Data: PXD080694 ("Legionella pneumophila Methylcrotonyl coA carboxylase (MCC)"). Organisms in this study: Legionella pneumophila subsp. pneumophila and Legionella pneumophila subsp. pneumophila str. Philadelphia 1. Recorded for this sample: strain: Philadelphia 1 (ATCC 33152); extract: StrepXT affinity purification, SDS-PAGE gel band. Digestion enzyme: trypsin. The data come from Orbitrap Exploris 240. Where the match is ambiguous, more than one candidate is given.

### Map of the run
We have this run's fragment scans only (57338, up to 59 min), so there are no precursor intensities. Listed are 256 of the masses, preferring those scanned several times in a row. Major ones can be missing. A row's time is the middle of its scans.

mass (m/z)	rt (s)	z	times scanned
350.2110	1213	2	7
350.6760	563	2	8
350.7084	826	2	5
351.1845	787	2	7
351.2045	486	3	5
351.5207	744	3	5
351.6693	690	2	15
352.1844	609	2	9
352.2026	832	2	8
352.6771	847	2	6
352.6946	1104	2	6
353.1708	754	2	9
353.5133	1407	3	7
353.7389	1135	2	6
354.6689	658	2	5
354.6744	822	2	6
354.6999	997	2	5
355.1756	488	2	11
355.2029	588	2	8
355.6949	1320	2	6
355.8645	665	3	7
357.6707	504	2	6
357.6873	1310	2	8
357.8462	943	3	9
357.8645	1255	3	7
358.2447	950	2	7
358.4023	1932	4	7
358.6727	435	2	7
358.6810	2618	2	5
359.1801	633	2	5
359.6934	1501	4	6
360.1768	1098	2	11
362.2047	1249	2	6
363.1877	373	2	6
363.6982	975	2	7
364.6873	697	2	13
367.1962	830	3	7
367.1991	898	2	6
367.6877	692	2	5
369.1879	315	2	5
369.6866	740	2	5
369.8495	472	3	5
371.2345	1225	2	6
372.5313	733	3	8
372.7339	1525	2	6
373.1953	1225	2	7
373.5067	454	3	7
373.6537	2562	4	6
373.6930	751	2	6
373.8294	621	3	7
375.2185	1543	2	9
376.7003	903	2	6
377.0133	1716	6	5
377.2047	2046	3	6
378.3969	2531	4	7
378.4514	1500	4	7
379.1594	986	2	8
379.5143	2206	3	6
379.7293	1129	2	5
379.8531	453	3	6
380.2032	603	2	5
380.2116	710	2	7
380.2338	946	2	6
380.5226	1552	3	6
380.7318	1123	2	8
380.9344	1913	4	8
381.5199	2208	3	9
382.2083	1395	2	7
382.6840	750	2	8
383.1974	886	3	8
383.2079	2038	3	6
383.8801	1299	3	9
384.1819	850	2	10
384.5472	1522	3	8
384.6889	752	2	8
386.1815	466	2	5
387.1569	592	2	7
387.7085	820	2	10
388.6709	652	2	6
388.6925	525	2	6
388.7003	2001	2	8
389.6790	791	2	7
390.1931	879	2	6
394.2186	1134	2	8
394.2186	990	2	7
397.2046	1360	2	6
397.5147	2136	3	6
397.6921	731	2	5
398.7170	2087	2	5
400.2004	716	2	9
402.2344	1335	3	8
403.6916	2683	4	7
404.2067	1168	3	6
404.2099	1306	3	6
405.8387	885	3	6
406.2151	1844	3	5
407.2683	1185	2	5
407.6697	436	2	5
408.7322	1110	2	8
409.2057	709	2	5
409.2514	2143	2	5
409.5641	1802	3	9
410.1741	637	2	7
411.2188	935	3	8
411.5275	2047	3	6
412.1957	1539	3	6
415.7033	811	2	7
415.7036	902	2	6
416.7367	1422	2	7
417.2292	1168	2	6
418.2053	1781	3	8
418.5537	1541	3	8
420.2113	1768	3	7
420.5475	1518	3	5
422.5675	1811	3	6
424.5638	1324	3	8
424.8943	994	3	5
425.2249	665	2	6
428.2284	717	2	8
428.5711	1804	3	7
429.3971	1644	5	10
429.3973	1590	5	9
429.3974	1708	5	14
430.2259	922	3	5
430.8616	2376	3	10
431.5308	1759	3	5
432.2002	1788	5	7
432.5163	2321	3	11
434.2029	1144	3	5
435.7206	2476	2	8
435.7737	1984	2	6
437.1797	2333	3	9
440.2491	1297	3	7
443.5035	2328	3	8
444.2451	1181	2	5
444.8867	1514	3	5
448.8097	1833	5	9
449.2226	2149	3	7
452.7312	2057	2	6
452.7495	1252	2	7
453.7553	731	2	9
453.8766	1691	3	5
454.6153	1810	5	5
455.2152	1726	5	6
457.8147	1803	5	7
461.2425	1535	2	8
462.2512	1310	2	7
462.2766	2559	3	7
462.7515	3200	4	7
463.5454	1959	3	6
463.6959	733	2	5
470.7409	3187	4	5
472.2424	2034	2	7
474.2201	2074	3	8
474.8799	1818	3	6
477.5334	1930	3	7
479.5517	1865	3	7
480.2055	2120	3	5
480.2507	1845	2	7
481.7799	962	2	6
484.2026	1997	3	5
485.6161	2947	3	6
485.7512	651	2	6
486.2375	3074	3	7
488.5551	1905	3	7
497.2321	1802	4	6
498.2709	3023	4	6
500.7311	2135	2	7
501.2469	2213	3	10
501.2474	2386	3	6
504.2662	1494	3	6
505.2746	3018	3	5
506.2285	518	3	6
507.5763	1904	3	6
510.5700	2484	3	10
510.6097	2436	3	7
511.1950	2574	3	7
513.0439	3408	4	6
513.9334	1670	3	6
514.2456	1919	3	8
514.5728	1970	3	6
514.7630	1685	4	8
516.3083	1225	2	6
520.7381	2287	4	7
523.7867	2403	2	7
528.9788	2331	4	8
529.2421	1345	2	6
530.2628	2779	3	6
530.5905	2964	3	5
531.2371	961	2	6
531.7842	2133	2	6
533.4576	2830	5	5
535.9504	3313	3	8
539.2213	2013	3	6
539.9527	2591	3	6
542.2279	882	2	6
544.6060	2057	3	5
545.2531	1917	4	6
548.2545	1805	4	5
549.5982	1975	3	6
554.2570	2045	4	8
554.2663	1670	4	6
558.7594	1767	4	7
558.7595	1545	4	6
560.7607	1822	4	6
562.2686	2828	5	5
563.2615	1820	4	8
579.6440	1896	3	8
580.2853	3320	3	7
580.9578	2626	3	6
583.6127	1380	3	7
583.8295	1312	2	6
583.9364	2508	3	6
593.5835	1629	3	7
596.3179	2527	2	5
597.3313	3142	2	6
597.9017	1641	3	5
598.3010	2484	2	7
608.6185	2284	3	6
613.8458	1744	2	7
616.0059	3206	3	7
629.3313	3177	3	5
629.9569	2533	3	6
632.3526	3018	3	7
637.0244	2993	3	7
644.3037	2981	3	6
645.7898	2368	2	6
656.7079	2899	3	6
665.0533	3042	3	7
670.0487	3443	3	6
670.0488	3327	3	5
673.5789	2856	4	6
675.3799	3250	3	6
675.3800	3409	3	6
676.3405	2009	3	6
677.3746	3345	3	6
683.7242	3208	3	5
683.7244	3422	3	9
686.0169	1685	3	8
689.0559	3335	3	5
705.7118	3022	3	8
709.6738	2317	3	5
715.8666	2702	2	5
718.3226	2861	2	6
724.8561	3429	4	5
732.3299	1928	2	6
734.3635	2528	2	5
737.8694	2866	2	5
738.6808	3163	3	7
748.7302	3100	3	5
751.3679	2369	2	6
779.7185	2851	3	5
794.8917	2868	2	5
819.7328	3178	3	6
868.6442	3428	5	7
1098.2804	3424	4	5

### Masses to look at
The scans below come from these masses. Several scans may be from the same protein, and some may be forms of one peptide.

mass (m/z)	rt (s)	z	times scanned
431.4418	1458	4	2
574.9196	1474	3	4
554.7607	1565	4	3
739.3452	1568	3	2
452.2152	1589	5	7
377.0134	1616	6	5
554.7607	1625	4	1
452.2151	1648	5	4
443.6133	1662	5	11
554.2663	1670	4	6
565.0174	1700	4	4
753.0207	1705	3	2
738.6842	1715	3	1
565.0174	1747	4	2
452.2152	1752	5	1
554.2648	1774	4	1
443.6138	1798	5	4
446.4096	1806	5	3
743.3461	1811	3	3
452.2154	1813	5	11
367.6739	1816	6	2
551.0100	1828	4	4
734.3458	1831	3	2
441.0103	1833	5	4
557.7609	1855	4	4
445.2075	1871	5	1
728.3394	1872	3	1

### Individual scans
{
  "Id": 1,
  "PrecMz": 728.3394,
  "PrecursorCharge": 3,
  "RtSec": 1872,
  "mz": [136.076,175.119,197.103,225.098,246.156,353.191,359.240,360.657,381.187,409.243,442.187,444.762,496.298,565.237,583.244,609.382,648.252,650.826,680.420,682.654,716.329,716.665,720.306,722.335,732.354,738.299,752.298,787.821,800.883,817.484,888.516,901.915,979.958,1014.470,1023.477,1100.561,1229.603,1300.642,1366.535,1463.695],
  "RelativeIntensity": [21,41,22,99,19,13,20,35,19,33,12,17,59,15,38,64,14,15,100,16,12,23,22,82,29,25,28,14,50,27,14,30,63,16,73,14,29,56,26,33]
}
Fragment assignments: 136.076 [Y immonium], 175.119 [y1], 197.103 [a2], 225.098 [b2], 246.156 [y2], 353.191 [a4], 359.240 [y3], 360.657 [b7^2+], 381.187 [b4], 409.243 [y7^2+], 442.187 [b8^2+], 444.762 [y8^2+], 496.298 [y4], 565.237 [b6-H2O], 583.244 [b6], 609.382 [y5], 648.252 [b12^2+], 650.826 [y12^2+], 680.420 [y6], 682.654 [y19^3+], 720.306 [b7], 722.335 [p-H2O^3+], 732.354 [y13^2+], 752.298 [b14^2+], 787.821 [b15^2+], 800.883 [y14^2+], 817.484 [y7], 888.516 [y8], 901.915 [y16^2+], 979.958 [y18^2+], 1014.470 [y19-H2O^2+], 1023.477 [y19^2+], 1100.561 [y10], 1229.603 [y11], 1300.642 [y12], 1366.535 [b13], 1463.695 [y13]
Putative IDs: {"HSGVSDHYAEN[-17.0265]DAHALHLAR": 0.70}
From: Propionyl CoA carboxylase beta subunit (lpg1827, Q5ZUH1), if the peptide is right

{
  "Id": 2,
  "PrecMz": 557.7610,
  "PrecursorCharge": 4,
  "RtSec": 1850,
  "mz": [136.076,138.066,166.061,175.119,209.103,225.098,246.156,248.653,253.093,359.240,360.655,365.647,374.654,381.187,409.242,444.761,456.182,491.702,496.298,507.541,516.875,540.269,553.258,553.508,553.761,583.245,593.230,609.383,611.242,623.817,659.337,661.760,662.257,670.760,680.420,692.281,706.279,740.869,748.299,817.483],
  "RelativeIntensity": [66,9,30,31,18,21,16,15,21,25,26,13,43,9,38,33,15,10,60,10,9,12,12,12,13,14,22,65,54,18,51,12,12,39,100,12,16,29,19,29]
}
Fragment assignments: 136.076 [Y immonium], 175.119 [y1], 209.103 [int(AH)], 225.098 [b2], 246.156 [y2], 248.653 [y4^2+], 253.093 [int(DH)], 359.240 [y3], 365.647 [b7-H2O^2+], 374.654 [b7^2+], 381.187 [b4], 409.242 [y7^2+], 444.761 [y8^2+], 456.182 [b8^2+], 491.702 [b9^2+], 496.298 [y4], 516.875 [b14^3+], 553.258 [p-H2O^4+], 553.508 [p-NH3^4+], 553.761 [p-NH3^4+ 13C], 583.245 [a6], 593.230 [b6-H2O], 609.383 [y5], 611.242 [b6], 623.817 [y11^2+], 659.337 [y12^2+], 661.760 [b12-H2O^2+], 662.257 [b12-H2O^2+ 13C], 670.760 [b12^2+], 680.420 [y6], 706.279 [b13^2+], 740.869 [y13^2+], 748.299 [b7], 817.483 [y7]
Putative IDs: {"HSGVS[+27.9949]DHYAENDAHALHLAR": 0.60, "[+27.9949]-HSGVSDHYAENDAHALHLAR": 0.15, "HS[+27.9949]GVSDHYAENDAHALHLAR": 0.10}
Too few site-determining ions to place the modification firmly.
From: Propionyl CoA carboxylase beta subunit (lpg1827, Q5ZUH1)

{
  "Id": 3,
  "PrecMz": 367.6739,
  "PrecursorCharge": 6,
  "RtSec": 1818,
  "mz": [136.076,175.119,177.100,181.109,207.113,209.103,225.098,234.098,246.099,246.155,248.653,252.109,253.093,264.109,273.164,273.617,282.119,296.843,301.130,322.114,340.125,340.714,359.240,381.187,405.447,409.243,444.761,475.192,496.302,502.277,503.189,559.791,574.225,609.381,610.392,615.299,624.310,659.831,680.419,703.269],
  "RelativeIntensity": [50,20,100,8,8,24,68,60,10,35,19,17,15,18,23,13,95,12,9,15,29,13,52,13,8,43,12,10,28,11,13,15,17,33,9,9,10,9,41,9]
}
Fragment assignments: 136.076 [Y immonium], 175.119 [y1], 181.109 [int(AH-CO)], 209.103 [int(AH)], 225.098 [b2], 246.155 [y2], 248.653 [y4^2+], 253.093 [int(DH)], 264.109 [b3-H2O], 273.164 [y7^3+], 282.119 [b3], 296.843 [y8^3+], 301.130 [int(HY)], 322.114 [int(SDH-H2O)], 340.125 [int(SDH)], 340.714 [y6^2+], 359.240 [y3], 381.187 [b4], 409.243 [y7^2+], 444.761 [y8^2+], 496.302 [y4], 502.277 [y9^2+], 503.189 [int(SDHY)], 559.791 [y10^2+], 609.381 [y5], 615.299 [y11-H2O^2+], 624.310 [y11^2+], 659.831 [y12^2+], 680.419 [y6]
Putative IDs: {"HSGVSDHYAEN[+0.9840]DAHALHLAR": 0.98}
From: Propionyl CoA carboxylase beta subunit (lpg1827, Q5ZUH1)

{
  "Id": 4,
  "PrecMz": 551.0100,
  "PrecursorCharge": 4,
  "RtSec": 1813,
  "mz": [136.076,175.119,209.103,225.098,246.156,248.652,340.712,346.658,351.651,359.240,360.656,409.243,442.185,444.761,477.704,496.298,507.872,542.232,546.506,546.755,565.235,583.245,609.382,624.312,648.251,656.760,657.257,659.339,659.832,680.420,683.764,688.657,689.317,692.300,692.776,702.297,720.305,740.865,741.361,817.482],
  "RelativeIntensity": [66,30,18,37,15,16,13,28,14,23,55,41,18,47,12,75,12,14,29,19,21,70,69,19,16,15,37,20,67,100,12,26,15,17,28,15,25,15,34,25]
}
The same neutral mass as scan 3, at another charge and at about the same time. The peaks in common include scan 3's y4^2+, y5, y6, y6^2+, y7^2+, y8^2+, y11^2+ and y12^2+.
Fragment assignments: 136.076 [Y immonium], 175.119 [y1], 209.103 [int(AH)], 225.098 [b2], 246.156 [y2], 248.652 [y4^2+], 340.712 [y6^2+], 351.651 [b7-H2O^2+], 359.240 [y3], 360.656 [b7^2+], 409.243 [y7^2+], 442.185 [b8^2+], 444.761 [y8^2+], 477.704 [b9^2+], 496.298 [y4], 507.872 [b14^3+], 542.232 [b10^2+], 546.506 [p-H2O^4+], 546.755 [p-NH3^4+], 565.235 [b6-H2O], 583.245 [b6], 609.382 [y5], 624.312 [y11^2+], 648.251 [b12-H2O^2+], 657.257 [b12^2+], 659.832 [y12^2+], 680.420 [y6], 683.764 [b13-H2O^2+], 688.657 [y19^3+], 692.776 [b13^2+], 702.297 [b7-H2O], 720.305 [b7], 741.361 [y13^2+], 817.482 [y7]
Putative IDs: {"HSGVSDHYAEN[+0.9840]DAHALHLAR": 0.90}
From: Propionyl CoA carboxylase beta subunit (lpg1827, Q5ZUH1)

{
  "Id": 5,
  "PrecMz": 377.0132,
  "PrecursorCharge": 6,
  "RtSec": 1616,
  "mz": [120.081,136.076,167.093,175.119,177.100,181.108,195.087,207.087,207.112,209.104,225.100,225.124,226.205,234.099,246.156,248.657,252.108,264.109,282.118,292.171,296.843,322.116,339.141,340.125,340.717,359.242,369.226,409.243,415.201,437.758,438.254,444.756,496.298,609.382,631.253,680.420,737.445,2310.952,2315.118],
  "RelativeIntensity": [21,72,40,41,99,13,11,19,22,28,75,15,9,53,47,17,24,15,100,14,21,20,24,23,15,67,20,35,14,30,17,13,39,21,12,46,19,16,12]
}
Fragment assignments: 136.076 [Y immonium], 175.119 [y1], 181.108 [int(AH-CO)], 207.087 [b2-H2O], 209.104 [int(AH)], 225.100 [b2], 246.156 [y2], 248.657 [y4^2+], 264.109 [b3-H2O], 282.118 [b3], 296.843 [y8^3+], 340.717 [y6^2+], 359.242 [y3], 409.243 [y7^2+], 444.756 [y8^2+], 496.298 [y4], 609.382 [y5], 680.420 [y6]
Putative IDs: {"HSGVSDH[+57.0215]YAENDAHALHLAR": 0.25, "[+57.0215]-HSGVSDHYAENDAHALHLAR": 0.20, "HSGVSDHYAEND[+57.0215]AHALHLAR": 0.10, "HSGVSD[+57.0215]HYAENDAHALHLAR": 0.10}
Too few site-determining ions to place the modification firmly.
From: Propionyl CoA carboxylase beta subunit (lpg1827, Q5ZUH1), if the peptide is right

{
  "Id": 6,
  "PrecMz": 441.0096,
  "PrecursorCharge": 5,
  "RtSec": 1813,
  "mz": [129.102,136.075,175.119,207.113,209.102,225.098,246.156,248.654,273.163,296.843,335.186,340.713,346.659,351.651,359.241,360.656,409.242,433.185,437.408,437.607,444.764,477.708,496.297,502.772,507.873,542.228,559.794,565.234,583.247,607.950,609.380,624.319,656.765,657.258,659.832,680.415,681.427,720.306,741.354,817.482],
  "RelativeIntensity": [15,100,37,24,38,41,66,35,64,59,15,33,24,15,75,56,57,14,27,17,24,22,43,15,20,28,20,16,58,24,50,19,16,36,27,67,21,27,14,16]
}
Same neutral mass as scan 4, in a different charge state and at about the same time. Recurring here: scan 4's y6, y6^2+, y7, y7^2+, y8^2+, y11^2+, y12^2+ and y13^2+.
Fragment assignments: 136.075 [Y immonium], 175.119 [y1], 209.102 [int(AH)], 225.098 [b2], 246.156 [y2], 248.654 [y4^2+], 273.163 [y7^3+], 296.843 [y8^3+], 335.186 [y9^3+], 340.713 [y6^2+], 351.651 [b7-H2O^2+], 359.241 [y3], 360.656 [b7^2+], 409.242 [y7^2+], 433.185 [b8-H2O^2+], 437.408 [p-H2O^5+], 437.607 [p-NH3^5+], 444.764 [y8^2+], 477.708 [b9^2+], 496.297 [y4], 507.873 [b14^3+], 542.228 [b10^2+], 559.794 [y10^2+], 565.234 [b6-H2O], 583.247 [b6], 609.380 [y5], 624.319 [y11^2+], 657.258 [b12^2+], 659.832 [y12^2+], 680.415 [y6], 720.306 [b7], 741.354 [y13^2+], 817.482 [y7]
Putative IDs: {"HSGVSDHYAEN[+0.9840]DAHALHLAR": 0.85}
From: Propionyl CoA carboxylase beta subunit (lpg1827, Q5ZUH1)

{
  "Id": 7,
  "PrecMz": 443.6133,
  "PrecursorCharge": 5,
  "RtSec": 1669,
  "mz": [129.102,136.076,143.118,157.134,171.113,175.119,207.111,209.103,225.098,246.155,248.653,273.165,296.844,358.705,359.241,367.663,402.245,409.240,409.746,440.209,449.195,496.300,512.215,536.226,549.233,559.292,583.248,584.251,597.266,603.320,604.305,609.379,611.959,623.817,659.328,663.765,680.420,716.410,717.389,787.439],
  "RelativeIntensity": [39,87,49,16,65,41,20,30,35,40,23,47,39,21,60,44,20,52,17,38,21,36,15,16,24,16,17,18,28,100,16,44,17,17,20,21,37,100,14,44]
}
Fragment assignments: -
Putative IDs: no peptide assigned

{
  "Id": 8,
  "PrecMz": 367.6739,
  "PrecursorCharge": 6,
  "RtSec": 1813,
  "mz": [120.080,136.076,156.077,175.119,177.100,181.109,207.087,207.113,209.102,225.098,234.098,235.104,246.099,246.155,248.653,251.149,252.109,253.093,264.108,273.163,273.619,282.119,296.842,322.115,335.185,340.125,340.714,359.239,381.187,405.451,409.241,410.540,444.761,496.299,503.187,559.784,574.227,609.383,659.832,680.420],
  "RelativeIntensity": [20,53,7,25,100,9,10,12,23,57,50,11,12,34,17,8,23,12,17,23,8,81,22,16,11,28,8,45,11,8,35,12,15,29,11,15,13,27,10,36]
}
Same precursor as scan 3 and at about the same time. The peaks in common include scan 3's y6, y6^2+, y7^2+, y7^3+, y8^2+, y8^3+, y10^2+ and y12^2+.
Fragment assignments: 136.076 [Y immonium], 175.119 [y1], 181.109 [int(AH-CO)], 207.087 [b2-H2O], 209.102 [int(AH)], 225.098 [b2], 246.155 [y2], 248.653 [y4^2+], 251.149 [int(LH)], 253.093 [int(DH)], 264.108 [b3-H2O], 273.163 [y7^3+], 282.119 [b3], 296.842 [y8^3+], 322.115 [int(SDH-H2O)], 335.185 [y9^3+], 340.125 [int(SDH)], 340.714 [y6^2+], 359.239 [y3], 381.187 [b4], 409.241 [y7^2+], 444.761 [y8^2+], 496.299 [y4], 503.187 [int(SDHY)], 559.784 [y10^2+], 609.383 [y5], 659.832 [y12^2+], 680.420 [y6]
Putative IDs: {"HSGVSDHYAEN[+0.9840]DAHALHLAR": 0.95}
From: Propionyl CoA carboxylase beta subunit (lpg1827, Q5ZUH1)

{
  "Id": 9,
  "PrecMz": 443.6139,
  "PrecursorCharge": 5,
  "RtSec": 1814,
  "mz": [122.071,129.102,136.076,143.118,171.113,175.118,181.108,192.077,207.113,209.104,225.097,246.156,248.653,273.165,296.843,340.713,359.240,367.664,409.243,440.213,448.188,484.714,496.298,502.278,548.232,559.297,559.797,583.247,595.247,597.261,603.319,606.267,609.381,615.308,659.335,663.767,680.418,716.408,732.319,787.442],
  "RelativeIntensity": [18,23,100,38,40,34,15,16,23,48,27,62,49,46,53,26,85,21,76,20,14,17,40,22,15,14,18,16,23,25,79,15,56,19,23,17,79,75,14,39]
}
Fragment assignments: -
Putative IDs: unknown

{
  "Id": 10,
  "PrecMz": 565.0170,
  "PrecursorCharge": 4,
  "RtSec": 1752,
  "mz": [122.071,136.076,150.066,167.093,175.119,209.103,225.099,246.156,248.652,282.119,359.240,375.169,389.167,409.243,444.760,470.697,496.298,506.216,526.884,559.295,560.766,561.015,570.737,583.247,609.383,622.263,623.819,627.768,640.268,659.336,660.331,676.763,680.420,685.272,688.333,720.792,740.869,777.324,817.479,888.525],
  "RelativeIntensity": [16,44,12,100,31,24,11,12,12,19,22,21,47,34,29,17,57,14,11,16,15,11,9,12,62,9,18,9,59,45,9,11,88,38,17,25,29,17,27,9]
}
Fragment assignments: 136.076 [Y immonium], 175.119 [y1], 209.103 [int(AH)], 225.099 [b2], 246.156 [y2], 248.652 [y4^2+], 282.119 [b3], 359.240 [y3], 389.167 [b7^2+], 409.243 [y7^2+], 444.760 [y8^2+], 470.697 [b8^2+], 496.298 [y4], 506.216 [b9^2+], 559.295 [y10^2+], 560.766 [p-NH3^4+], 561.015 [p-NH3^4+ 13C], 570.737 [b10^2+], 609.383 [y5], 622.263 [b6-H2O], 623.819 [y11^2+], 640.268 [b6], 659.336 [y12^2+], 676.763 [b12-NH3^2+], 680.420 [y6], 685.272 [b12^2+], 720.792 [b13^2+], 740.869 [y13^2+], 777.324 [b7], 817.479 [y7]
Putative IDs: {"HSGVSD[+57.0215]HYAENDAHALHLAR": 0.25, "H[+57.0215]SGVSDHYAENDAHALHLAR": 0.25, "HSGVSDH[+57.0215]YAENDAHALHLAR": 0.15, "[+57.0215]-HSGVSDHYAENDAHALHLAR": 0.10}
Too few site-determining ions to place the modification firmly.
From: Propionyl CoA carboxylase beta subunit (lpg1827, Q5ZUH1), if the peptide is right

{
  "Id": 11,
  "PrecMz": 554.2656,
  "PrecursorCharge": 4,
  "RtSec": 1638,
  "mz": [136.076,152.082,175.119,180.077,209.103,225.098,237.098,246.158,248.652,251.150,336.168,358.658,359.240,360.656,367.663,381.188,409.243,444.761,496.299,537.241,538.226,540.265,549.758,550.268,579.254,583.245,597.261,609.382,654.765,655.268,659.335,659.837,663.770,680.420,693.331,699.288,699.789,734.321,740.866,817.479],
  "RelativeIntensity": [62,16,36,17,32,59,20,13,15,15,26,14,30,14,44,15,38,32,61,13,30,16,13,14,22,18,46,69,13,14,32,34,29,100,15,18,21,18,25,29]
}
Fragment assignments: -
Putative IDs: none found

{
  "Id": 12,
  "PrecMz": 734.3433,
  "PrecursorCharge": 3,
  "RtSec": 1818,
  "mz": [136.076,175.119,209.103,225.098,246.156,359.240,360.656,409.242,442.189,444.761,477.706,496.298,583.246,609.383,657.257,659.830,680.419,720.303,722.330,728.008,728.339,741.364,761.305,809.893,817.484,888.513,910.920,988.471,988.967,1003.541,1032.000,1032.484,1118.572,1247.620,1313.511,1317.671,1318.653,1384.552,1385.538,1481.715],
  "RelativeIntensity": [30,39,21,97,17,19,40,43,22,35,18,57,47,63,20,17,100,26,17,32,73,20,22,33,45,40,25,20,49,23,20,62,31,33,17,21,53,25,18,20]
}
Same neutral mass as scan 4, at another charge and at about the same time. The peaks in common include that scan's y4, y5, y6, y7, y7^2+, y8^2+, y12^2+ and y13^2+.
Fragment assignments: 136.076 [Y immonium], 175.119 [y1], 209.103 [int(AH)], 225.098 [b2], 246.156 [y2], 359.240 [y3], 360.656 [b7^2+], 409.242 [y7^2+], 442.189 [b8^2+], 444.761 [y8^2+], 477.706 [b9^2+], 496.298 [y4], 583.246 [b6], 609.383 [y5], 657.257 [b12^2+], 659.830 [y12^2+], 680.419 [y6], 720.303 [b7], 728.339 [p-H2O^3+], 741.364 [y13^2+], 761.305 [b14^2+], 809.893 [y14^2+], 817.484 [y7], 888.513 [y8], 910.920 [y16^2+], 988.967 [y18^2+], 1003.541 [y9], 1032.484 [y19^2+], 1118.572 [y10], 1247.620 [y11], 1313.511 [b12], 1318.653 [y12], 1384.552 [b13], 1481.715 [y13]
Putative IDs: {"HSGVSDHYAEN[+0.9840]DAHALHLAR": 0.99}
From: Propionyl CoA carboxylase beta subunit (lpg1827, Q5ZUH1)

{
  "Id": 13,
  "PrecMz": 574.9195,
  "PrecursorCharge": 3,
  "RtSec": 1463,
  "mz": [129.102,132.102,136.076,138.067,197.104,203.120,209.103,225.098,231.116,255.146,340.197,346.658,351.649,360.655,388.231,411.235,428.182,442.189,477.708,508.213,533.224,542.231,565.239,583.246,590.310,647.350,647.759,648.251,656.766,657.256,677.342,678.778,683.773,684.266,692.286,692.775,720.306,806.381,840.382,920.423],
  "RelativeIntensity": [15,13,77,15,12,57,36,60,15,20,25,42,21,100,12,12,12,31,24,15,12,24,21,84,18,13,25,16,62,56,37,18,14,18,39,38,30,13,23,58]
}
Relative to scan 12, the neutral mass is about 478.27 Da lighter. The peaks in common include scan 12's b2, b6, b7, b7^2+, b8^2+ and b9^2+. Shifted by that mass: that scan's y12 to 840.382 (y8 here).
Fragment assignments: 132.102 [y1], 136.076 [Y immonium], 197.104 [a2], 209.103 [int(AH)], 225.098 [b2], 340.197 [y3], 351.649 [b7-H2O^2+], 360.655 [b7^2+], 411.235 [y4], 442.189 [b8^2+], 477.708 [b9^2+], 533.224 [b10-H2O^2+], 542.231 [b10^2+], 565.239 [b6-H2O], 583.246 [b6], 647.759 [b12-H2O^2+], 648.251 [b12-NH3^2+], 656.766 [b12^2+], 683.773 [b13-NH3^2+], 692.286 [b13^2+], 720.306 [b7], 840.382 [y8]
Putative IDs: {"HSGVSDHYAENDAHAL": 0.99}
From: Propionyl CoA carboxylase beta subunit (lpg1827, Q5ZUH1)

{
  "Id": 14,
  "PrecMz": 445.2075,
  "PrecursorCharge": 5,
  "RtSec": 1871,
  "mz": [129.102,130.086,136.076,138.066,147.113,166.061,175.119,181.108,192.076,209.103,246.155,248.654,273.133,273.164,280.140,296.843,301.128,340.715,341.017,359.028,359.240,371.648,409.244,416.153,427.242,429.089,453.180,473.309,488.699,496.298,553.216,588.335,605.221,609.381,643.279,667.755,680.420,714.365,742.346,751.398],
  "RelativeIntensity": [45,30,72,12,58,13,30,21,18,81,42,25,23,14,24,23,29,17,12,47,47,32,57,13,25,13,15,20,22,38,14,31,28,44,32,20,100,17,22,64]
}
Compared with scan 6, this peptide measures about 20.99 Da heavier. Recurring here: scan 6's y4, y4^2+, y5, y6, y6^2+, y7^2+, y7^3+ and y8^3+. Shifted by that mass, divided by the ion's charge: that scan's b12^2+ to 667.755.
Fragment assignments: 136.076 [Y immonium], 175.119 [y1], 181.108 [int(AH-CO)], 209.103 [int(AH)], 246.155 [y2], 248.654 [y4^2+], 273.133 [int(HY-CO)], 273.164 [y7^3+], 280.140 [int(AHA)], 296.843 [y8^3+], 301.128 [int(HY)], 340.715 [y6^2+], 359.240 [y3], 371.648 [b7^2+], 409.244 [y7^2+], 453.180 [b8^2+], 488.699 [b9^2+], 496.298 [y4], 553.216 [b10^2+], 605.221 [b6], 609.381 [y5], 667.755 [b12^2+], 680.420 [y6]
Putative IDs: {"HSGVSDHYAENDAHALHLAR plus a sodium ion in place of a proton (+21.982 Da), site not determined": 0.90}
From: Propionyl CoA carboxylase beta subunit (lpg1827, Q5ZUH1)

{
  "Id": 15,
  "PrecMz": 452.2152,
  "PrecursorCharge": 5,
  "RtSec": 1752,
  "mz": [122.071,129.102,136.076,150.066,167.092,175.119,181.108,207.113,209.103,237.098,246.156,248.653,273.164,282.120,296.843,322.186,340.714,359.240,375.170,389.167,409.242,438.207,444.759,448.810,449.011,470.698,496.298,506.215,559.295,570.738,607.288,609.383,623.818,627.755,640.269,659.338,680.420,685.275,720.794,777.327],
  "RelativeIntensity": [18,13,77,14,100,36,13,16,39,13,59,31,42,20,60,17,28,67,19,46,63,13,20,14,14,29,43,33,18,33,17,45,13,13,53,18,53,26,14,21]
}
Against scan 14, the neutral mass is about 35.04 Da heavier. Recurring here: scan 14's y4, y4^2+, y5, y6, y6^2+, y7^2+, y7^3+ and y8^3+. Moved by the same mass, divided by the ion's charge: that scan's b6 to 640.269, b7^2+ to 389.167, b8^2+ to 470.698, b9^2+ to 506.215, b10^2+ to 570.738.
Fragment assignments: 136.076 [Y immonium], 167.092 [a1], 175.119 [y1], 181.108 [int(AH-CO)], 209.103 [int(AH)], 246.156 [y2], 248.653 [y4^2+], 273.164 [y7^3+], 282.120 [b2], 296.843 [y8^3+], 322.186 [int(HAL)], 340.714 [y6^2+], 359.240 [y3], 389.167 [b7^2+], 409.242 [y7^2+], 438.207 [b4], 444.759 [y8^2+], 448.810 [p-NH3^5+], 449.011 [p-NH3^5+ 13C], 470.698 [b8^2+], 496.298 [y4], 506.215 [b9^2+], 559.295 [y10^2+], 570.738 [b10^2+], 607.288 [y16^3+], 609.383 [y5], 623.818 [y11^2+], 627.755 [b11^2+], 640.269 [b6], 659.338 [y12^2+], 680.420 [y6], 685.275 [b12^2+], 720.794 [b13^2+], 777.327 [b7]
Putative IDs: {"H[+57.0215]SGVSDHYAENDAHALHLAR": 0.50, "[+57.0215]-HSGVSDHYAENDAHALHLAR": 0.20}
Too few site-determining ions to place the modification firmly.
From: Propionyl CoA carboxylase beta subunit (lpg1827, Q5ZUH1), if the peptide is right

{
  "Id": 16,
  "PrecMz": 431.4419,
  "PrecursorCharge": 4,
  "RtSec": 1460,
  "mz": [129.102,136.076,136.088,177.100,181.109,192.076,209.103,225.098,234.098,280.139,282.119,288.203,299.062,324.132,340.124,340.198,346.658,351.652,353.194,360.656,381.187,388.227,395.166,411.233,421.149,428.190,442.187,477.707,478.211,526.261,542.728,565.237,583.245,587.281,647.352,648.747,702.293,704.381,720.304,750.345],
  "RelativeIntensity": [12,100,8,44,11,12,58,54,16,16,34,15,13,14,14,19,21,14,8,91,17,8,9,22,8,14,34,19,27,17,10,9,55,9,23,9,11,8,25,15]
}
Same neutral mass as scan 13, at another charge and at about the same time. Shared peaks include scan 13's b2, b6, b7, b7^2+, b8^2+, b9^2+, y3 and y4.
Fragment assignments: 136.076 [Y immonium], 181.109 [int(AH-CO)], 209.103 [int(AH)], 225.098 [b2], 280.139 [int(AHA)], 282.119 [b3], 324.132 [int(DAH)], 340.124 [int(SDH)], 340.198 [y3], 351.652 [b7-H2O^2+], 353.194 [a4], 360.656 [b7^2+], 381.187 [b4], 395.166 [int(DAHA)], 411.233 [y4], 442.187 [b8^2+], 477.707 [b9^2+], 526.261 [y5], 565.237 [b6-H2O], 583.245 [b6], 702.293 [b7-H2O], 720.304 [b7]
Putative IDs: {"HSGVSDHYAENDAHAL": 0.99}
From: Propionyl CoA carboxylase beta subunit (lpg1827, Q5ZUH1)

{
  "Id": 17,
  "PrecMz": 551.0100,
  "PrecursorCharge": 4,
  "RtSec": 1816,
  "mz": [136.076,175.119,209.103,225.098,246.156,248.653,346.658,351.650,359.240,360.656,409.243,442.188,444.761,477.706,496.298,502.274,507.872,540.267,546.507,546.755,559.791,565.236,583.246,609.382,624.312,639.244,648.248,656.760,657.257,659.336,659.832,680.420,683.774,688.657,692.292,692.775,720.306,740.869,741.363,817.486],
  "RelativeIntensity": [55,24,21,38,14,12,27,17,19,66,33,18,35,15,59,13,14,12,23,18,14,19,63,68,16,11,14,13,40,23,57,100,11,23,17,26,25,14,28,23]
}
The same precursor as scan 4 and at about the same time. Recurring here: that scan's y6, y7, y7^2+, y8^2+, y11^2+, y12^2+, y13^2+ and y19^3+.
Fragment assignments: 136.076 [Y immonium], 175.119 [y1], 209.103 [int(AH)], 225.098 [b2], 246.156 [y2], 248.653 [y4^2+], 351.650 [b7-H2O^2+], 359.240 [y3], 360.656 [b7^2+], 409.243 [y7^2+], 442.188 [b8^2+], 444.761 [y8^2+], 477.706 [b9^2+], 496.298 [y4], 502.274 [y9^2+], 507.872 [b14^3+], 540.267 [y14^3+], 546.507 [p-H2O^4+], 546.755 [p-NH3^4+], 559.791 [y10^2+], 565.236 [b6-H2O], 583.246 [b6], 609.382 [y5], 624.312 [y11^2+], 648.248 [b12-H2O^2+], 657.257 [b12^2+], 659.832 [y12^2+], 680.420 [y6], 683.774 [b13-H2O^2+], 688.657 [y19^3+], 692.775 [b13^2+], 720.306 [b7], 741.363 [y13^2+], 817.486 [y7]
Putative IDs: {"HSGVSDHYAEN[+0.9840]DAHALHLAR": 0.98}
From: Propionyl CoA carboxylase beta subunit (lpg1827, Q5ZUH1)

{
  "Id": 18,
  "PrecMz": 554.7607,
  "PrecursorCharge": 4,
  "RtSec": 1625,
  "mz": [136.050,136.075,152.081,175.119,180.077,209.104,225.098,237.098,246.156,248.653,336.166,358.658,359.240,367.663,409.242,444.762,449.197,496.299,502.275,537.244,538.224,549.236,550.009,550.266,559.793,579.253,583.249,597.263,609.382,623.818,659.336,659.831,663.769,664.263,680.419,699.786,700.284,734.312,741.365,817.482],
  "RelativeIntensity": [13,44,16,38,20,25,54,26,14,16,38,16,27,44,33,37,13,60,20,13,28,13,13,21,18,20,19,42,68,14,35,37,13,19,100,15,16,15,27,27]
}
Against scan 14, the neutral mass is about 5.99 Da lighter. Shared peaks include scan 14's y1, y2, y3, y4, y4^2+, y5, y6 and y7^2+.
Fragment assignments: 136.075 [Y immonium], 175.119 [y1], 209.104 [int(AH)], 225.098 [b2], 246.156 [y2], 248.653 [y4^2+], 359.240 [y3], 409.242 [y7^2+], 444.762 [y8^2+], 496.299 [y4], 502.275 [y9^2+], 583.249 [b6], 609.382 [y5], 623.818 [y11^2+], 659.336 [y12^2+], 659.831 [y12^2+ 13C], 680.419 [y6], 700.284 [b13^2+], 817.482 [y7]
Putative IDs: {"HSGVSDH[+15.9949]YAENDAHALHLAR": 0.70}
From: Propionyl CoA carboxylase beta subunit (lpg1827, Q5ZUH1), if the peptide is right

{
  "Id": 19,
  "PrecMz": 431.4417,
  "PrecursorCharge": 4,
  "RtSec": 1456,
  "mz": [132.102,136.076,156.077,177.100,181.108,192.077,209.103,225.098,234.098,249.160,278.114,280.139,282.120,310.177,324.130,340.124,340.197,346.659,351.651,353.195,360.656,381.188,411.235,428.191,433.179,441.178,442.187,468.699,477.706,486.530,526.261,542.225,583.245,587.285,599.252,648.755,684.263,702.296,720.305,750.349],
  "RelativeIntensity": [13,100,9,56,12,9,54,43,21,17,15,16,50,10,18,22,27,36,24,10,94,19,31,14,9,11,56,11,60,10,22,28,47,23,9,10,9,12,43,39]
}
The same precursor as scan 16 and at about the same time. Recurring here: that scan's b6, b7, b7^2+, b8^2+, b9^2+, y3, y4 and y5.
Fragment assignments: 132.102 [y1], 136.076 [Y immonium], 181.108 [int(AH-CO)], 209.103 [int(AH)], 225.098 [b2], 280.139 [int(AHA)], 282.120 [b3], 324.130 [int(DAH)], 340.124 [int(SDH)], 340.197 [y3], 351.651 [b7-H2O^2+], 353.195 [a4], 360.656 [b7^2+], 381.188 [b4], 411.235 [y4], 433.179 [b8-H2O^2+], 442.187 [b8^2+], 468.699 [b9-H2O^2+], 477.706 [b9^2+], 526.261 [y5], 542.225 [b10^2+], 583.245 [b6], 599.252 [b11^2+], 702.296 [b7-H2O], 720.305 [b7]
Putative IDs: {"HSGVSDHYAENDAHAL": 0.99}
From: Propionyl CoA carboxylase beta subunit (lpg1827, Q5ZUH1)

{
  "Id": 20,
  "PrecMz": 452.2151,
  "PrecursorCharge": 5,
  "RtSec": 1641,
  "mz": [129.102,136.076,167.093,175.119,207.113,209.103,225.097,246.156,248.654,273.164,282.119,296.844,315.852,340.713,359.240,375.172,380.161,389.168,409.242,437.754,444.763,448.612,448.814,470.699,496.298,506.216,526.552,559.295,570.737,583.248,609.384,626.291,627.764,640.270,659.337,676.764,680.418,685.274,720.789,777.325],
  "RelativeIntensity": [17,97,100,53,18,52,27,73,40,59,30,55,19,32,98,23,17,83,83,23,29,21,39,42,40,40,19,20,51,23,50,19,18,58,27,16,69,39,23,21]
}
Fragment assignments: -
Putative IDs: unassigned

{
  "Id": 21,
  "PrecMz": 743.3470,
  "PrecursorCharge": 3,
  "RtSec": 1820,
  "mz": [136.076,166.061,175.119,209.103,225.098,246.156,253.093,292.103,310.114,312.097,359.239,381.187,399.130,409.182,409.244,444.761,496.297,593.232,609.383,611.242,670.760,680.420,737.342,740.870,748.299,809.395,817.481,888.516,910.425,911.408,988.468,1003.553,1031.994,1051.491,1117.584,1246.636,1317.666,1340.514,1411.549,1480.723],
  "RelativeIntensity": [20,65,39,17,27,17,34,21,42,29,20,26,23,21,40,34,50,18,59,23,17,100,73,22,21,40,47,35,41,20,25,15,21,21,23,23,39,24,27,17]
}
Relative to scan 14, this peptide measures about 6.02 Da heavier. Shared peaks include that scan's y1, y2, y3, y4, y5, y6 and y7^2+. Moved by the same mass, divided by the ion's charge: that scan's b6 to 611.242, b12^2+ to 670.760.
Fragment assignments: 136.076 [Y immonium], 166.061 [b1], 175.119 [y1], 209.103 [int(AH)], 225.098 [a2], 246.156 [y2], 253.093 [b2], 292.103 [b3-H2O], 310.114 [b3], 359.239 [y3], 381.187 [a4], 409.182 [b4], 409.244 [y7^2+], 444.761 [y8^2+], 496.297 [y4], 593.232 [b6-H2O], 609.383 [y5], 611.242 [b6], 670.760 [b12^2+], 680.420 [y6], 737.342 [p-H2O^3+], 740.870 [y13^2+], 748.299 [b7], 809.395 [y14^2+], 817.481 [y7], 888.516 [y8], 910.425 [y16^2+], 988.468 [y18^2+], 1031.994 [y19^2+], 1117.584 [y10], 1246.636 [y11], 1317.666 [y12], 1340.514 [b12], 1411.549 [b13], 1480.723 [y13]
Putative IDs: {"[+27.9949]-HSGVSDHYAENDAHALHLAR": 0.90}
From: Propionyl CoA carboxylase beta subunit (lpg1827, Q5ZUH1)

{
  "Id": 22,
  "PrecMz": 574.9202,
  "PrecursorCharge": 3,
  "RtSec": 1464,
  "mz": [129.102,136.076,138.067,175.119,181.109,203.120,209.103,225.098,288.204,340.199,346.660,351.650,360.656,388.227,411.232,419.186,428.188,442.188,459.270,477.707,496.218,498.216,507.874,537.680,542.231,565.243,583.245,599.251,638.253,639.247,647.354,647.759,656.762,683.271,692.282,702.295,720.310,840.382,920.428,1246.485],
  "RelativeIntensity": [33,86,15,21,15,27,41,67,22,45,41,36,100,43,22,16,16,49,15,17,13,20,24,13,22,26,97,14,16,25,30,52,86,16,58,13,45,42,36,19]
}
Same neutral mass as scan 16, at another charge and at about the same time. The peaks in common include scan 16's b2, b6, b7, b7^2+, b8^2+, b9^2+, y3 and y4.
Fragment assignments: 136.076 [Y immonium], 181.109 [int(AH-CO)], 209.103 [int(AH)], 225.098 [b2], 340.199 [y3], 351.650 [b7-H2O^2+], 360.656 [b7^2+], 411.232 [y4], 442.188 [b8^2+], 477.707 [b9^2+], 542.231 [b10^2+], 565.243 [b6-H2O], 583.245 [b6], 599.251 [b11^2+], 647.759 [b12-H2O^2+], 656.762 [b12^2+], 683.271 [b13-H2O^2+], 692.282 [b13^2+], 702.295 [b7-H2O], 720.310 [b7], 840.382 [y8]
Putative IDs: {"HSGVSDHYAENDAHAL": 0.99}
From: Propionyl CoA carboxylase beta subunit (lpg1827, Q5ZUH1)

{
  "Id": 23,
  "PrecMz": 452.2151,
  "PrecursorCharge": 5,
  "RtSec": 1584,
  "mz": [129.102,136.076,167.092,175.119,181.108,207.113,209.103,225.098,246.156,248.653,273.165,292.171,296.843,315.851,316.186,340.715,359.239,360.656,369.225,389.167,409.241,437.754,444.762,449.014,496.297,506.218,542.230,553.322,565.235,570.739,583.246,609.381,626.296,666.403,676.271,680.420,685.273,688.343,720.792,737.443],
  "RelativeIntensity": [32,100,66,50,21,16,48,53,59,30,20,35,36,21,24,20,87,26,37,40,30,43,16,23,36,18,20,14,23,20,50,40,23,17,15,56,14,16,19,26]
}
Fragment assignments: -
Putative IDs: no reliable match

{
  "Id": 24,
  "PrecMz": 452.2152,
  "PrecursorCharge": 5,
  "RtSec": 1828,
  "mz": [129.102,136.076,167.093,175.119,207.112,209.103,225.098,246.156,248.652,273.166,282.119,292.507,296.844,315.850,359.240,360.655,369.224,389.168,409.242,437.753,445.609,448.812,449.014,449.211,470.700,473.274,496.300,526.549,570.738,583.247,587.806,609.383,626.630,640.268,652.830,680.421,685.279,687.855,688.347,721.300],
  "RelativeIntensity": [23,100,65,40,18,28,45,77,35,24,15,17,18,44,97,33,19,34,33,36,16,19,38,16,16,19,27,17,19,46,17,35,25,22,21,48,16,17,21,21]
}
Fragment assignments: 136.076 [Y immonium], 175.119 [y1], 225.098 [b2], 246.156 [y2], 248.652 [y4^2+], 282.119 [b3], 315.850 [y8^3+], 359.240 [y3], 360.655 [b7^2+], 437.753 [y7^2+], 448.812 [p-NH3^5+], 449.014 [p-NH3^5+ 13C], 449.211 [p-NH3^5+ 13C2], 473.274 [y8^2+], 496.300 [y4], 526.549 [b14^3+], 583.247 [b6], 587.806 [y10^2+], 609.383 [y5], 680.421 [y6]
Putative IDs: {"HSGVSDHYAENDAH[+57.0215]ALHLAR": 0.45, "HSGVSDH[+57.0215]YAENDAHALHLAR": 0.10, "HSGVSDHYAEND[+57.0215]AHALHLAR": 0.05}
Too few site-determining ions to place the modification firmly.
From: Propionyl CoA carboxylase beta subunit (lpg1827, Q5ZUH1), if the peptide is right

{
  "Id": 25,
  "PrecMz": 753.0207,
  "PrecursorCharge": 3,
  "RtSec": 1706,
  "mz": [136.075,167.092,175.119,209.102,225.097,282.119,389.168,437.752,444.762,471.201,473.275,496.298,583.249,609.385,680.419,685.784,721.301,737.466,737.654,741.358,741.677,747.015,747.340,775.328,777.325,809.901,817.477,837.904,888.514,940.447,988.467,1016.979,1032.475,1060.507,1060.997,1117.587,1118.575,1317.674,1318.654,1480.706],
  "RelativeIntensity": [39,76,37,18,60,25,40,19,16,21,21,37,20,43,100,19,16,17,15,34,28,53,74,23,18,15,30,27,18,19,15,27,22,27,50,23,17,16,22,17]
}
Relative to scan 21, this peptide measures about 29.02 Da heavier. Shared peaks include scan 21's y5, y6, y7, y8, y8^2+, y10, y12 and y13. Moved by the same mass: scan 21's b2 to 282.119 (b3 here), b7 to 777.325.
Fragment assignments: 136.075 [Y immonium], 175.119 [y1], 209.102 [int(AH)], 225.097 [b2], 282.119 [b3], 389.168 [b7^2+], 444.762 [y8^2+], 496.298 [y4], 583.249 [b6], 609.385 [y5], 680.419 [y6], 747.015 [p-H2O^3+], 747.340 [p-NH3^3+], 777.325 [b7], 817.477 [y7], 837.904 [y14^2+], 888.514 [y8], 988.467 [y17^2+], 1016.979 [y18^2+], 1060.507 [y19^2+], 1117.587 [y10], 1317.674 [y12], 1480.706 [y13]
Putative IDs: {"HSGVSDH[+57.0215]YAENDAHALHLAR": 0.90}
From: Propionyl CoA carboxylase beta subunit (lpg1827, Q5ZUH1)

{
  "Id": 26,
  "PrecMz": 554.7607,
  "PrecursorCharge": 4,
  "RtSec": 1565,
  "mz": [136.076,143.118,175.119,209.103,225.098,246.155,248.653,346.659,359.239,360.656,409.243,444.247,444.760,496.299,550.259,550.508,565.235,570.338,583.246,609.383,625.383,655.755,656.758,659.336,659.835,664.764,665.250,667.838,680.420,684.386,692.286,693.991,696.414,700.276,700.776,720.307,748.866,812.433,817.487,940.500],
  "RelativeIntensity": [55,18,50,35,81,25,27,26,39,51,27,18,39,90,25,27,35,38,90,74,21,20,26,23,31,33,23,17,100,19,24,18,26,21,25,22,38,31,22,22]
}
Fragment assignments: -
Putative IDs: not identified

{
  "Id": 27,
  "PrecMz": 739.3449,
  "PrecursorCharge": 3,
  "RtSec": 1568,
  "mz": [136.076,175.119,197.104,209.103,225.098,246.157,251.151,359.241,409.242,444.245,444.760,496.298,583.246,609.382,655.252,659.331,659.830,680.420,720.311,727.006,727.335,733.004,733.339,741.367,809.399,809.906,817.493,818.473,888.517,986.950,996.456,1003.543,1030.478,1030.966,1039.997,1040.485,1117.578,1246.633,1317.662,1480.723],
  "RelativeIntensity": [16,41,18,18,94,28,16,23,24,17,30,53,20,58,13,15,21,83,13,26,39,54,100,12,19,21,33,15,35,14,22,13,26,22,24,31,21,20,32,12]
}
Compared with scan 25, the neutral mass is about 41.03 Da lighter. Recurring here: that scan's y4, y5, y6, y8, y8^2+, y10, y12 and y13. Moved by the same mass, divided by the ion's charge: that scan's y18^2+ to 996.456, y19^2+ to 1039.997.
Fragment assignments: 136.076 [Y immonium], 175.119 [y1], 197.104 [a2], 209.103 [int(AH)], 225.098 [b2], 246.157 [y2], 251.151 [int(LH)], 359.241 [y3], 409.242 [y7^2+], 444.760 [y8^2+], 496.298 [y4], 583.246 [b6], 609.382 [y5], 659.331 [y12^2+], 659.830 [y12^2+ 13C], 680.420 [y6], 733.339 [p-H2O^3+], 888.517 [y8], 996.456 [y18^2+], 1003.543 [y9], 1030.966 [y19-H2O^2+], 1039.997 [y19^2+], 1117.578 [y10], 1246.633 [y11], 1317.662 [y12], 1480.723 [y13]
Putative IDs: {"HSGVSDH[+15.9949]YAENDAHALHLAR": 0.70}
From: Propionyl CoA carboxylase beta subunit (lpg1827, Q5ZUH1), if the peptide is right

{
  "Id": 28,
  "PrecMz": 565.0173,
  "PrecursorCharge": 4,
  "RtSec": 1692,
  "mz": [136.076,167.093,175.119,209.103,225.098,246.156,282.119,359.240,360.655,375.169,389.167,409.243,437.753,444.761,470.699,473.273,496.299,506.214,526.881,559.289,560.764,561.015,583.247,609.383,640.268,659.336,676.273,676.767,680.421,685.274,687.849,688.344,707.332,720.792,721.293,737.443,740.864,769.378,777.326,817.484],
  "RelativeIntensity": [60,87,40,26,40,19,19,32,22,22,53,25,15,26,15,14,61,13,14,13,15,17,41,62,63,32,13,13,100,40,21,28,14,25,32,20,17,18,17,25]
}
Fragment assignments: 136.076 [Y immonium], 175.119 [y1], 209.103 [int(AH)], 225.098 [b2], 246.156 [y2], 282.119 [b3], 359.240 [y3], 389.167 [b7^2+], 409.243 [y7^2+], 444.761 [y8^2+], 470.699 [b8^2+], 496.299 [y4], 506.214 [b9^2+], 560.764 [p-NH3^4+], 561.015 [p-NH3^4+ 13C], 583.247 [b6], 609.383 [y5], 659.336 [y12^2+], 676.273 [b12-H2O^2+], 680.421 [y6], 685.274 [b12^2+], 707.332 [y19^3+], 720.792 [b13^2+], 721.293 [b13^2+ 13C], 740.864 [y13^2+], 777.326 [b7], 817.484 [y7]
Putative IDs: {"HSGVSDH[+57.0215]YAENDAHALHLAR": 0.35, "HSGVSD[+57.0215]HYAENDAHALHLAR": 0.20, "H[+57.0215]SGVSDHYAENDAHALHLAR": 0.10}
Too few site-determining ions to place the modification firmly.
From: Propionyl CoA carboxylase beta subunit (lpg1827, Q5ZUH1), if the peptide is right

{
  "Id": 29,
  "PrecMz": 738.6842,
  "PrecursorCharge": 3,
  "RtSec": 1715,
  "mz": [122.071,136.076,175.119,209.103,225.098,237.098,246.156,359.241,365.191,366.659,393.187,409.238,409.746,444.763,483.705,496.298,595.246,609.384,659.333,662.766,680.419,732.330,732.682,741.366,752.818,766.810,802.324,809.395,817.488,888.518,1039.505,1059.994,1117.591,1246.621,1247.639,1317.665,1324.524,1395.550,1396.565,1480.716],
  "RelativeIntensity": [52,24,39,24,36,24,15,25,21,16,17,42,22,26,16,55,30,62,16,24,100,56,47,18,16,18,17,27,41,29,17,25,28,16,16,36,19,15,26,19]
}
Fragment assignments: -
Putative IDs: no confident match

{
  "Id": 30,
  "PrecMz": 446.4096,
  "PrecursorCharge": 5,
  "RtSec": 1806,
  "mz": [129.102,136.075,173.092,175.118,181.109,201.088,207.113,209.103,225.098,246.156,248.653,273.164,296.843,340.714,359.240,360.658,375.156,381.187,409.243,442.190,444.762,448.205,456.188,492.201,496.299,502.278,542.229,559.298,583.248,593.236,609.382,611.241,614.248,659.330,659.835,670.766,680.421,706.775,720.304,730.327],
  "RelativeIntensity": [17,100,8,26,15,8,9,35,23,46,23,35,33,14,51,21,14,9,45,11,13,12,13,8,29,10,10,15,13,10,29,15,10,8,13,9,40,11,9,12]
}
Fragment assignments: -
Putative IDs: no peptide assigned

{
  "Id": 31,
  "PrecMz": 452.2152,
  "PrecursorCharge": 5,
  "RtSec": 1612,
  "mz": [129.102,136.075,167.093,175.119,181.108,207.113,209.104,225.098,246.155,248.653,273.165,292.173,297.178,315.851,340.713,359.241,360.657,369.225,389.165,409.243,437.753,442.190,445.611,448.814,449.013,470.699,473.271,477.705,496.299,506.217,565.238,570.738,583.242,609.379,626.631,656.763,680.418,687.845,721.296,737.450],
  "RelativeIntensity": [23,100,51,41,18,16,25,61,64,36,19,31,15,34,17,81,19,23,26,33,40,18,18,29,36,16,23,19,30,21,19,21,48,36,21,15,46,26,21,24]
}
Same neutral mass as scan 25, in a different charge state, but 2 min earlier. A modification may sit on another residue here, which would move the fragments between the two sites. Shared peaks include scan 25's b2, b6, y1, y4, y5 and y6.
Fragment assignments: 136.075 [Y immonium], 175.119 [y1], 225.098 [b2], 246.155 [y2], 248.653 [y4^2+], 292.173 [y7^3+], 315.851 [y8^3+], 340.713 [y6^2+], 359.241 [y3], 360.657 [b7^2+], 437.753 [y7^2+], 442.190 [b8^2+], 448.814 [p-NH3^5+], 449.013 [p-NH3^5+ 13C], 473.271 [y8^2+], 477.705 [b9^2+], 496.299 [y4], 565.238 [b6-H2O], 583.242 [b6], 609.379 [y5], 656.763 [b12^2+], 680.418 [y6], 687.845 [y12^2+]
Putative IDs: {"HSGVSDHYAENDAH[+57.0215]ALHLAR": 0.70}
From: Propionyl CoA carboxylase beta subunit (lpg1827, Q5ZUH1), if the peptide is right

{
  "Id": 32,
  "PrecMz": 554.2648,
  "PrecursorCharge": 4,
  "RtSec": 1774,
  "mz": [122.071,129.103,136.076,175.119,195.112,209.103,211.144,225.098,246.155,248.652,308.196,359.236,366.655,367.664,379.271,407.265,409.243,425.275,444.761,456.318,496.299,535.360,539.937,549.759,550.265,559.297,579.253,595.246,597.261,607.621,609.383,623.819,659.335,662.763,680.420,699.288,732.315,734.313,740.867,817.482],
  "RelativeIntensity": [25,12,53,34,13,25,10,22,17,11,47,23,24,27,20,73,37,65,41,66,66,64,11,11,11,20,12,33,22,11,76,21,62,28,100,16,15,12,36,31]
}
Fragment assignments: -
Putative IDs: none found

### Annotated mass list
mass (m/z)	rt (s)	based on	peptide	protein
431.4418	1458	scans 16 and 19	HSGVSDHYAENDAHAL	Propionyl CoA carboxylase beta subunit (Q5ZUH1)
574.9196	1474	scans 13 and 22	HSGVSDHYAENDAHAL	Propionyl CoA carboxylase beta subunit (Q5ZUH1)
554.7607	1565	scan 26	not assigned	-
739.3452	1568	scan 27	HSGVSDH[+15.9949]YAENDAHALHLAR (uncertain)	Propionyl CoA carboxylase beta subunit (Q5ZUH1), if the peptide is right
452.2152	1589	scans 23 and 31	HSGVSDHYAENDAH[+57.0215]ALHLAR (uncertain)	Propionyl CoA carboxylase beta subunit (Q5ZUH1), if the peptide is right
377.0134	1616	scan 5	HSGVSDH[+57.0215]YAENDAHALHLAR (only a guess)	Propionyl CoA carboxylase beta subunit (Q5ZUH1), if the peptide is right
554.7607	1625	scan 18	HSGVSDH[+15.9949]YAENDAHALHLAR (uncertain)	Propionyl CoA carboxylase beta subunit (Q5ZUH1), if the peptide is right
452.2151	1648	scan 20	not assigned	-
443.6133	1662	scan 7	not assigned	-
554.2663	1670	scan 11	not assigned	-
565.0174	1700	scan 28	HSGVSDH[+57.0215]YAENDAHALHLAR (only a guess)	Propionyl CoA carboxylase beta subunit (Q5ZUH1), if the peptide is right
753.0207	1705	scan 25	HSGVSDH[+57.0215]YAENDAHALHLAR	Propionyl CoA carboxylase beta subunit (Q5ZUH1)
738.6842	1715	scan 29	not assigned	-
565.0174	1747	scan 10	HSGVSD[+57.0215]HYAENDAHALHLAR (only a guess)	Propionyl CoA carboxylase beta subunit (Q5ZUH1), if the peptide is right
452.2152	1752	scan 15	H[+57.0215]SGVSDHYAENDAHALHLAR (uncertain)	Propionyl CoA carboxylase beta subunit (Q5ZUH1), if the peptide is right
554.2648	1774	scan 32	not assigned	-
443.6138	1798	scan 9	not assigned	-
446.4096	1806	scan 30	not assigned	-
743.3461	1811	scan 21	[+27.9949]-HSGVSDHYAENDAHALHLAR	Propionyl CoA carboxylase beta subunit (Q5ZUH1)
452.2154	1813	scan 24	HSGVSDHYAENDAH[+57.0215]ALHLAR (only a guess)	Propionyl CoA carboxylase beta subunit (Q5ZUH1), if the peptide is right
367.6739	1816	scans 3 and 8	HSGVSDHYAEN[+0.9840]DAHALHLAR	Propionyl CoA carboxylase beta subunit (Q5ZUH1)
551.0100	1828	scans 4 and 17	HSGVSDHYAEN[+0.9840]DAHALHLAR	Propionyl CoA carboxylase beta subunit (Q5ZUH1)
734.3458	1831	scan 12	HSGVSDHYAEN[+0.9840]DAHALHLAR	Propionyl CoA carboxylase beta subunit (Q5ZUH1)
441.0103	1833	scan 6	HSGVSDHYAEN[+0.9840]DAHALHLAR	Propionyl CoA carboxylase beta subunit (Q5ZUH1)
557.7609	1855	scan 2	HSGVS[+27.9949]DHYAENDAHALHLAR (site uncertain)	Propionyl CoA carboxylase beta subunit (Q5ZUH1)
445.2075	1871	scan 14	HSGVSDHYAENDAHALHLAR with a sodium ion in place of a proton (+21.982 Da) (unlocalised)	Propionyl CoA carboxylase beta subunit (Q5ZUH1)
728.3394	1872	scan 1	HSGVSDHYAEN[-17.0265]DAHALHLAR (uncertain)	Propionyl CoA carboxylase beta subunit (Q5ZUH1), if the peptide is right

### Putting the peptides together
- Scans 2, 3, 4, 6, 8, 12, 13, 14, 16, 17, 19, 21, 22 and 25: 2 peptides of Propionyl CoA carboxylase beta subunit (lpg1827, Q5ZUH1). These scans cover residues 241-260 of its 535 residues. Scans 1, 5, 10, 15, 18, 24, 27, 28 and 31 may belong here too.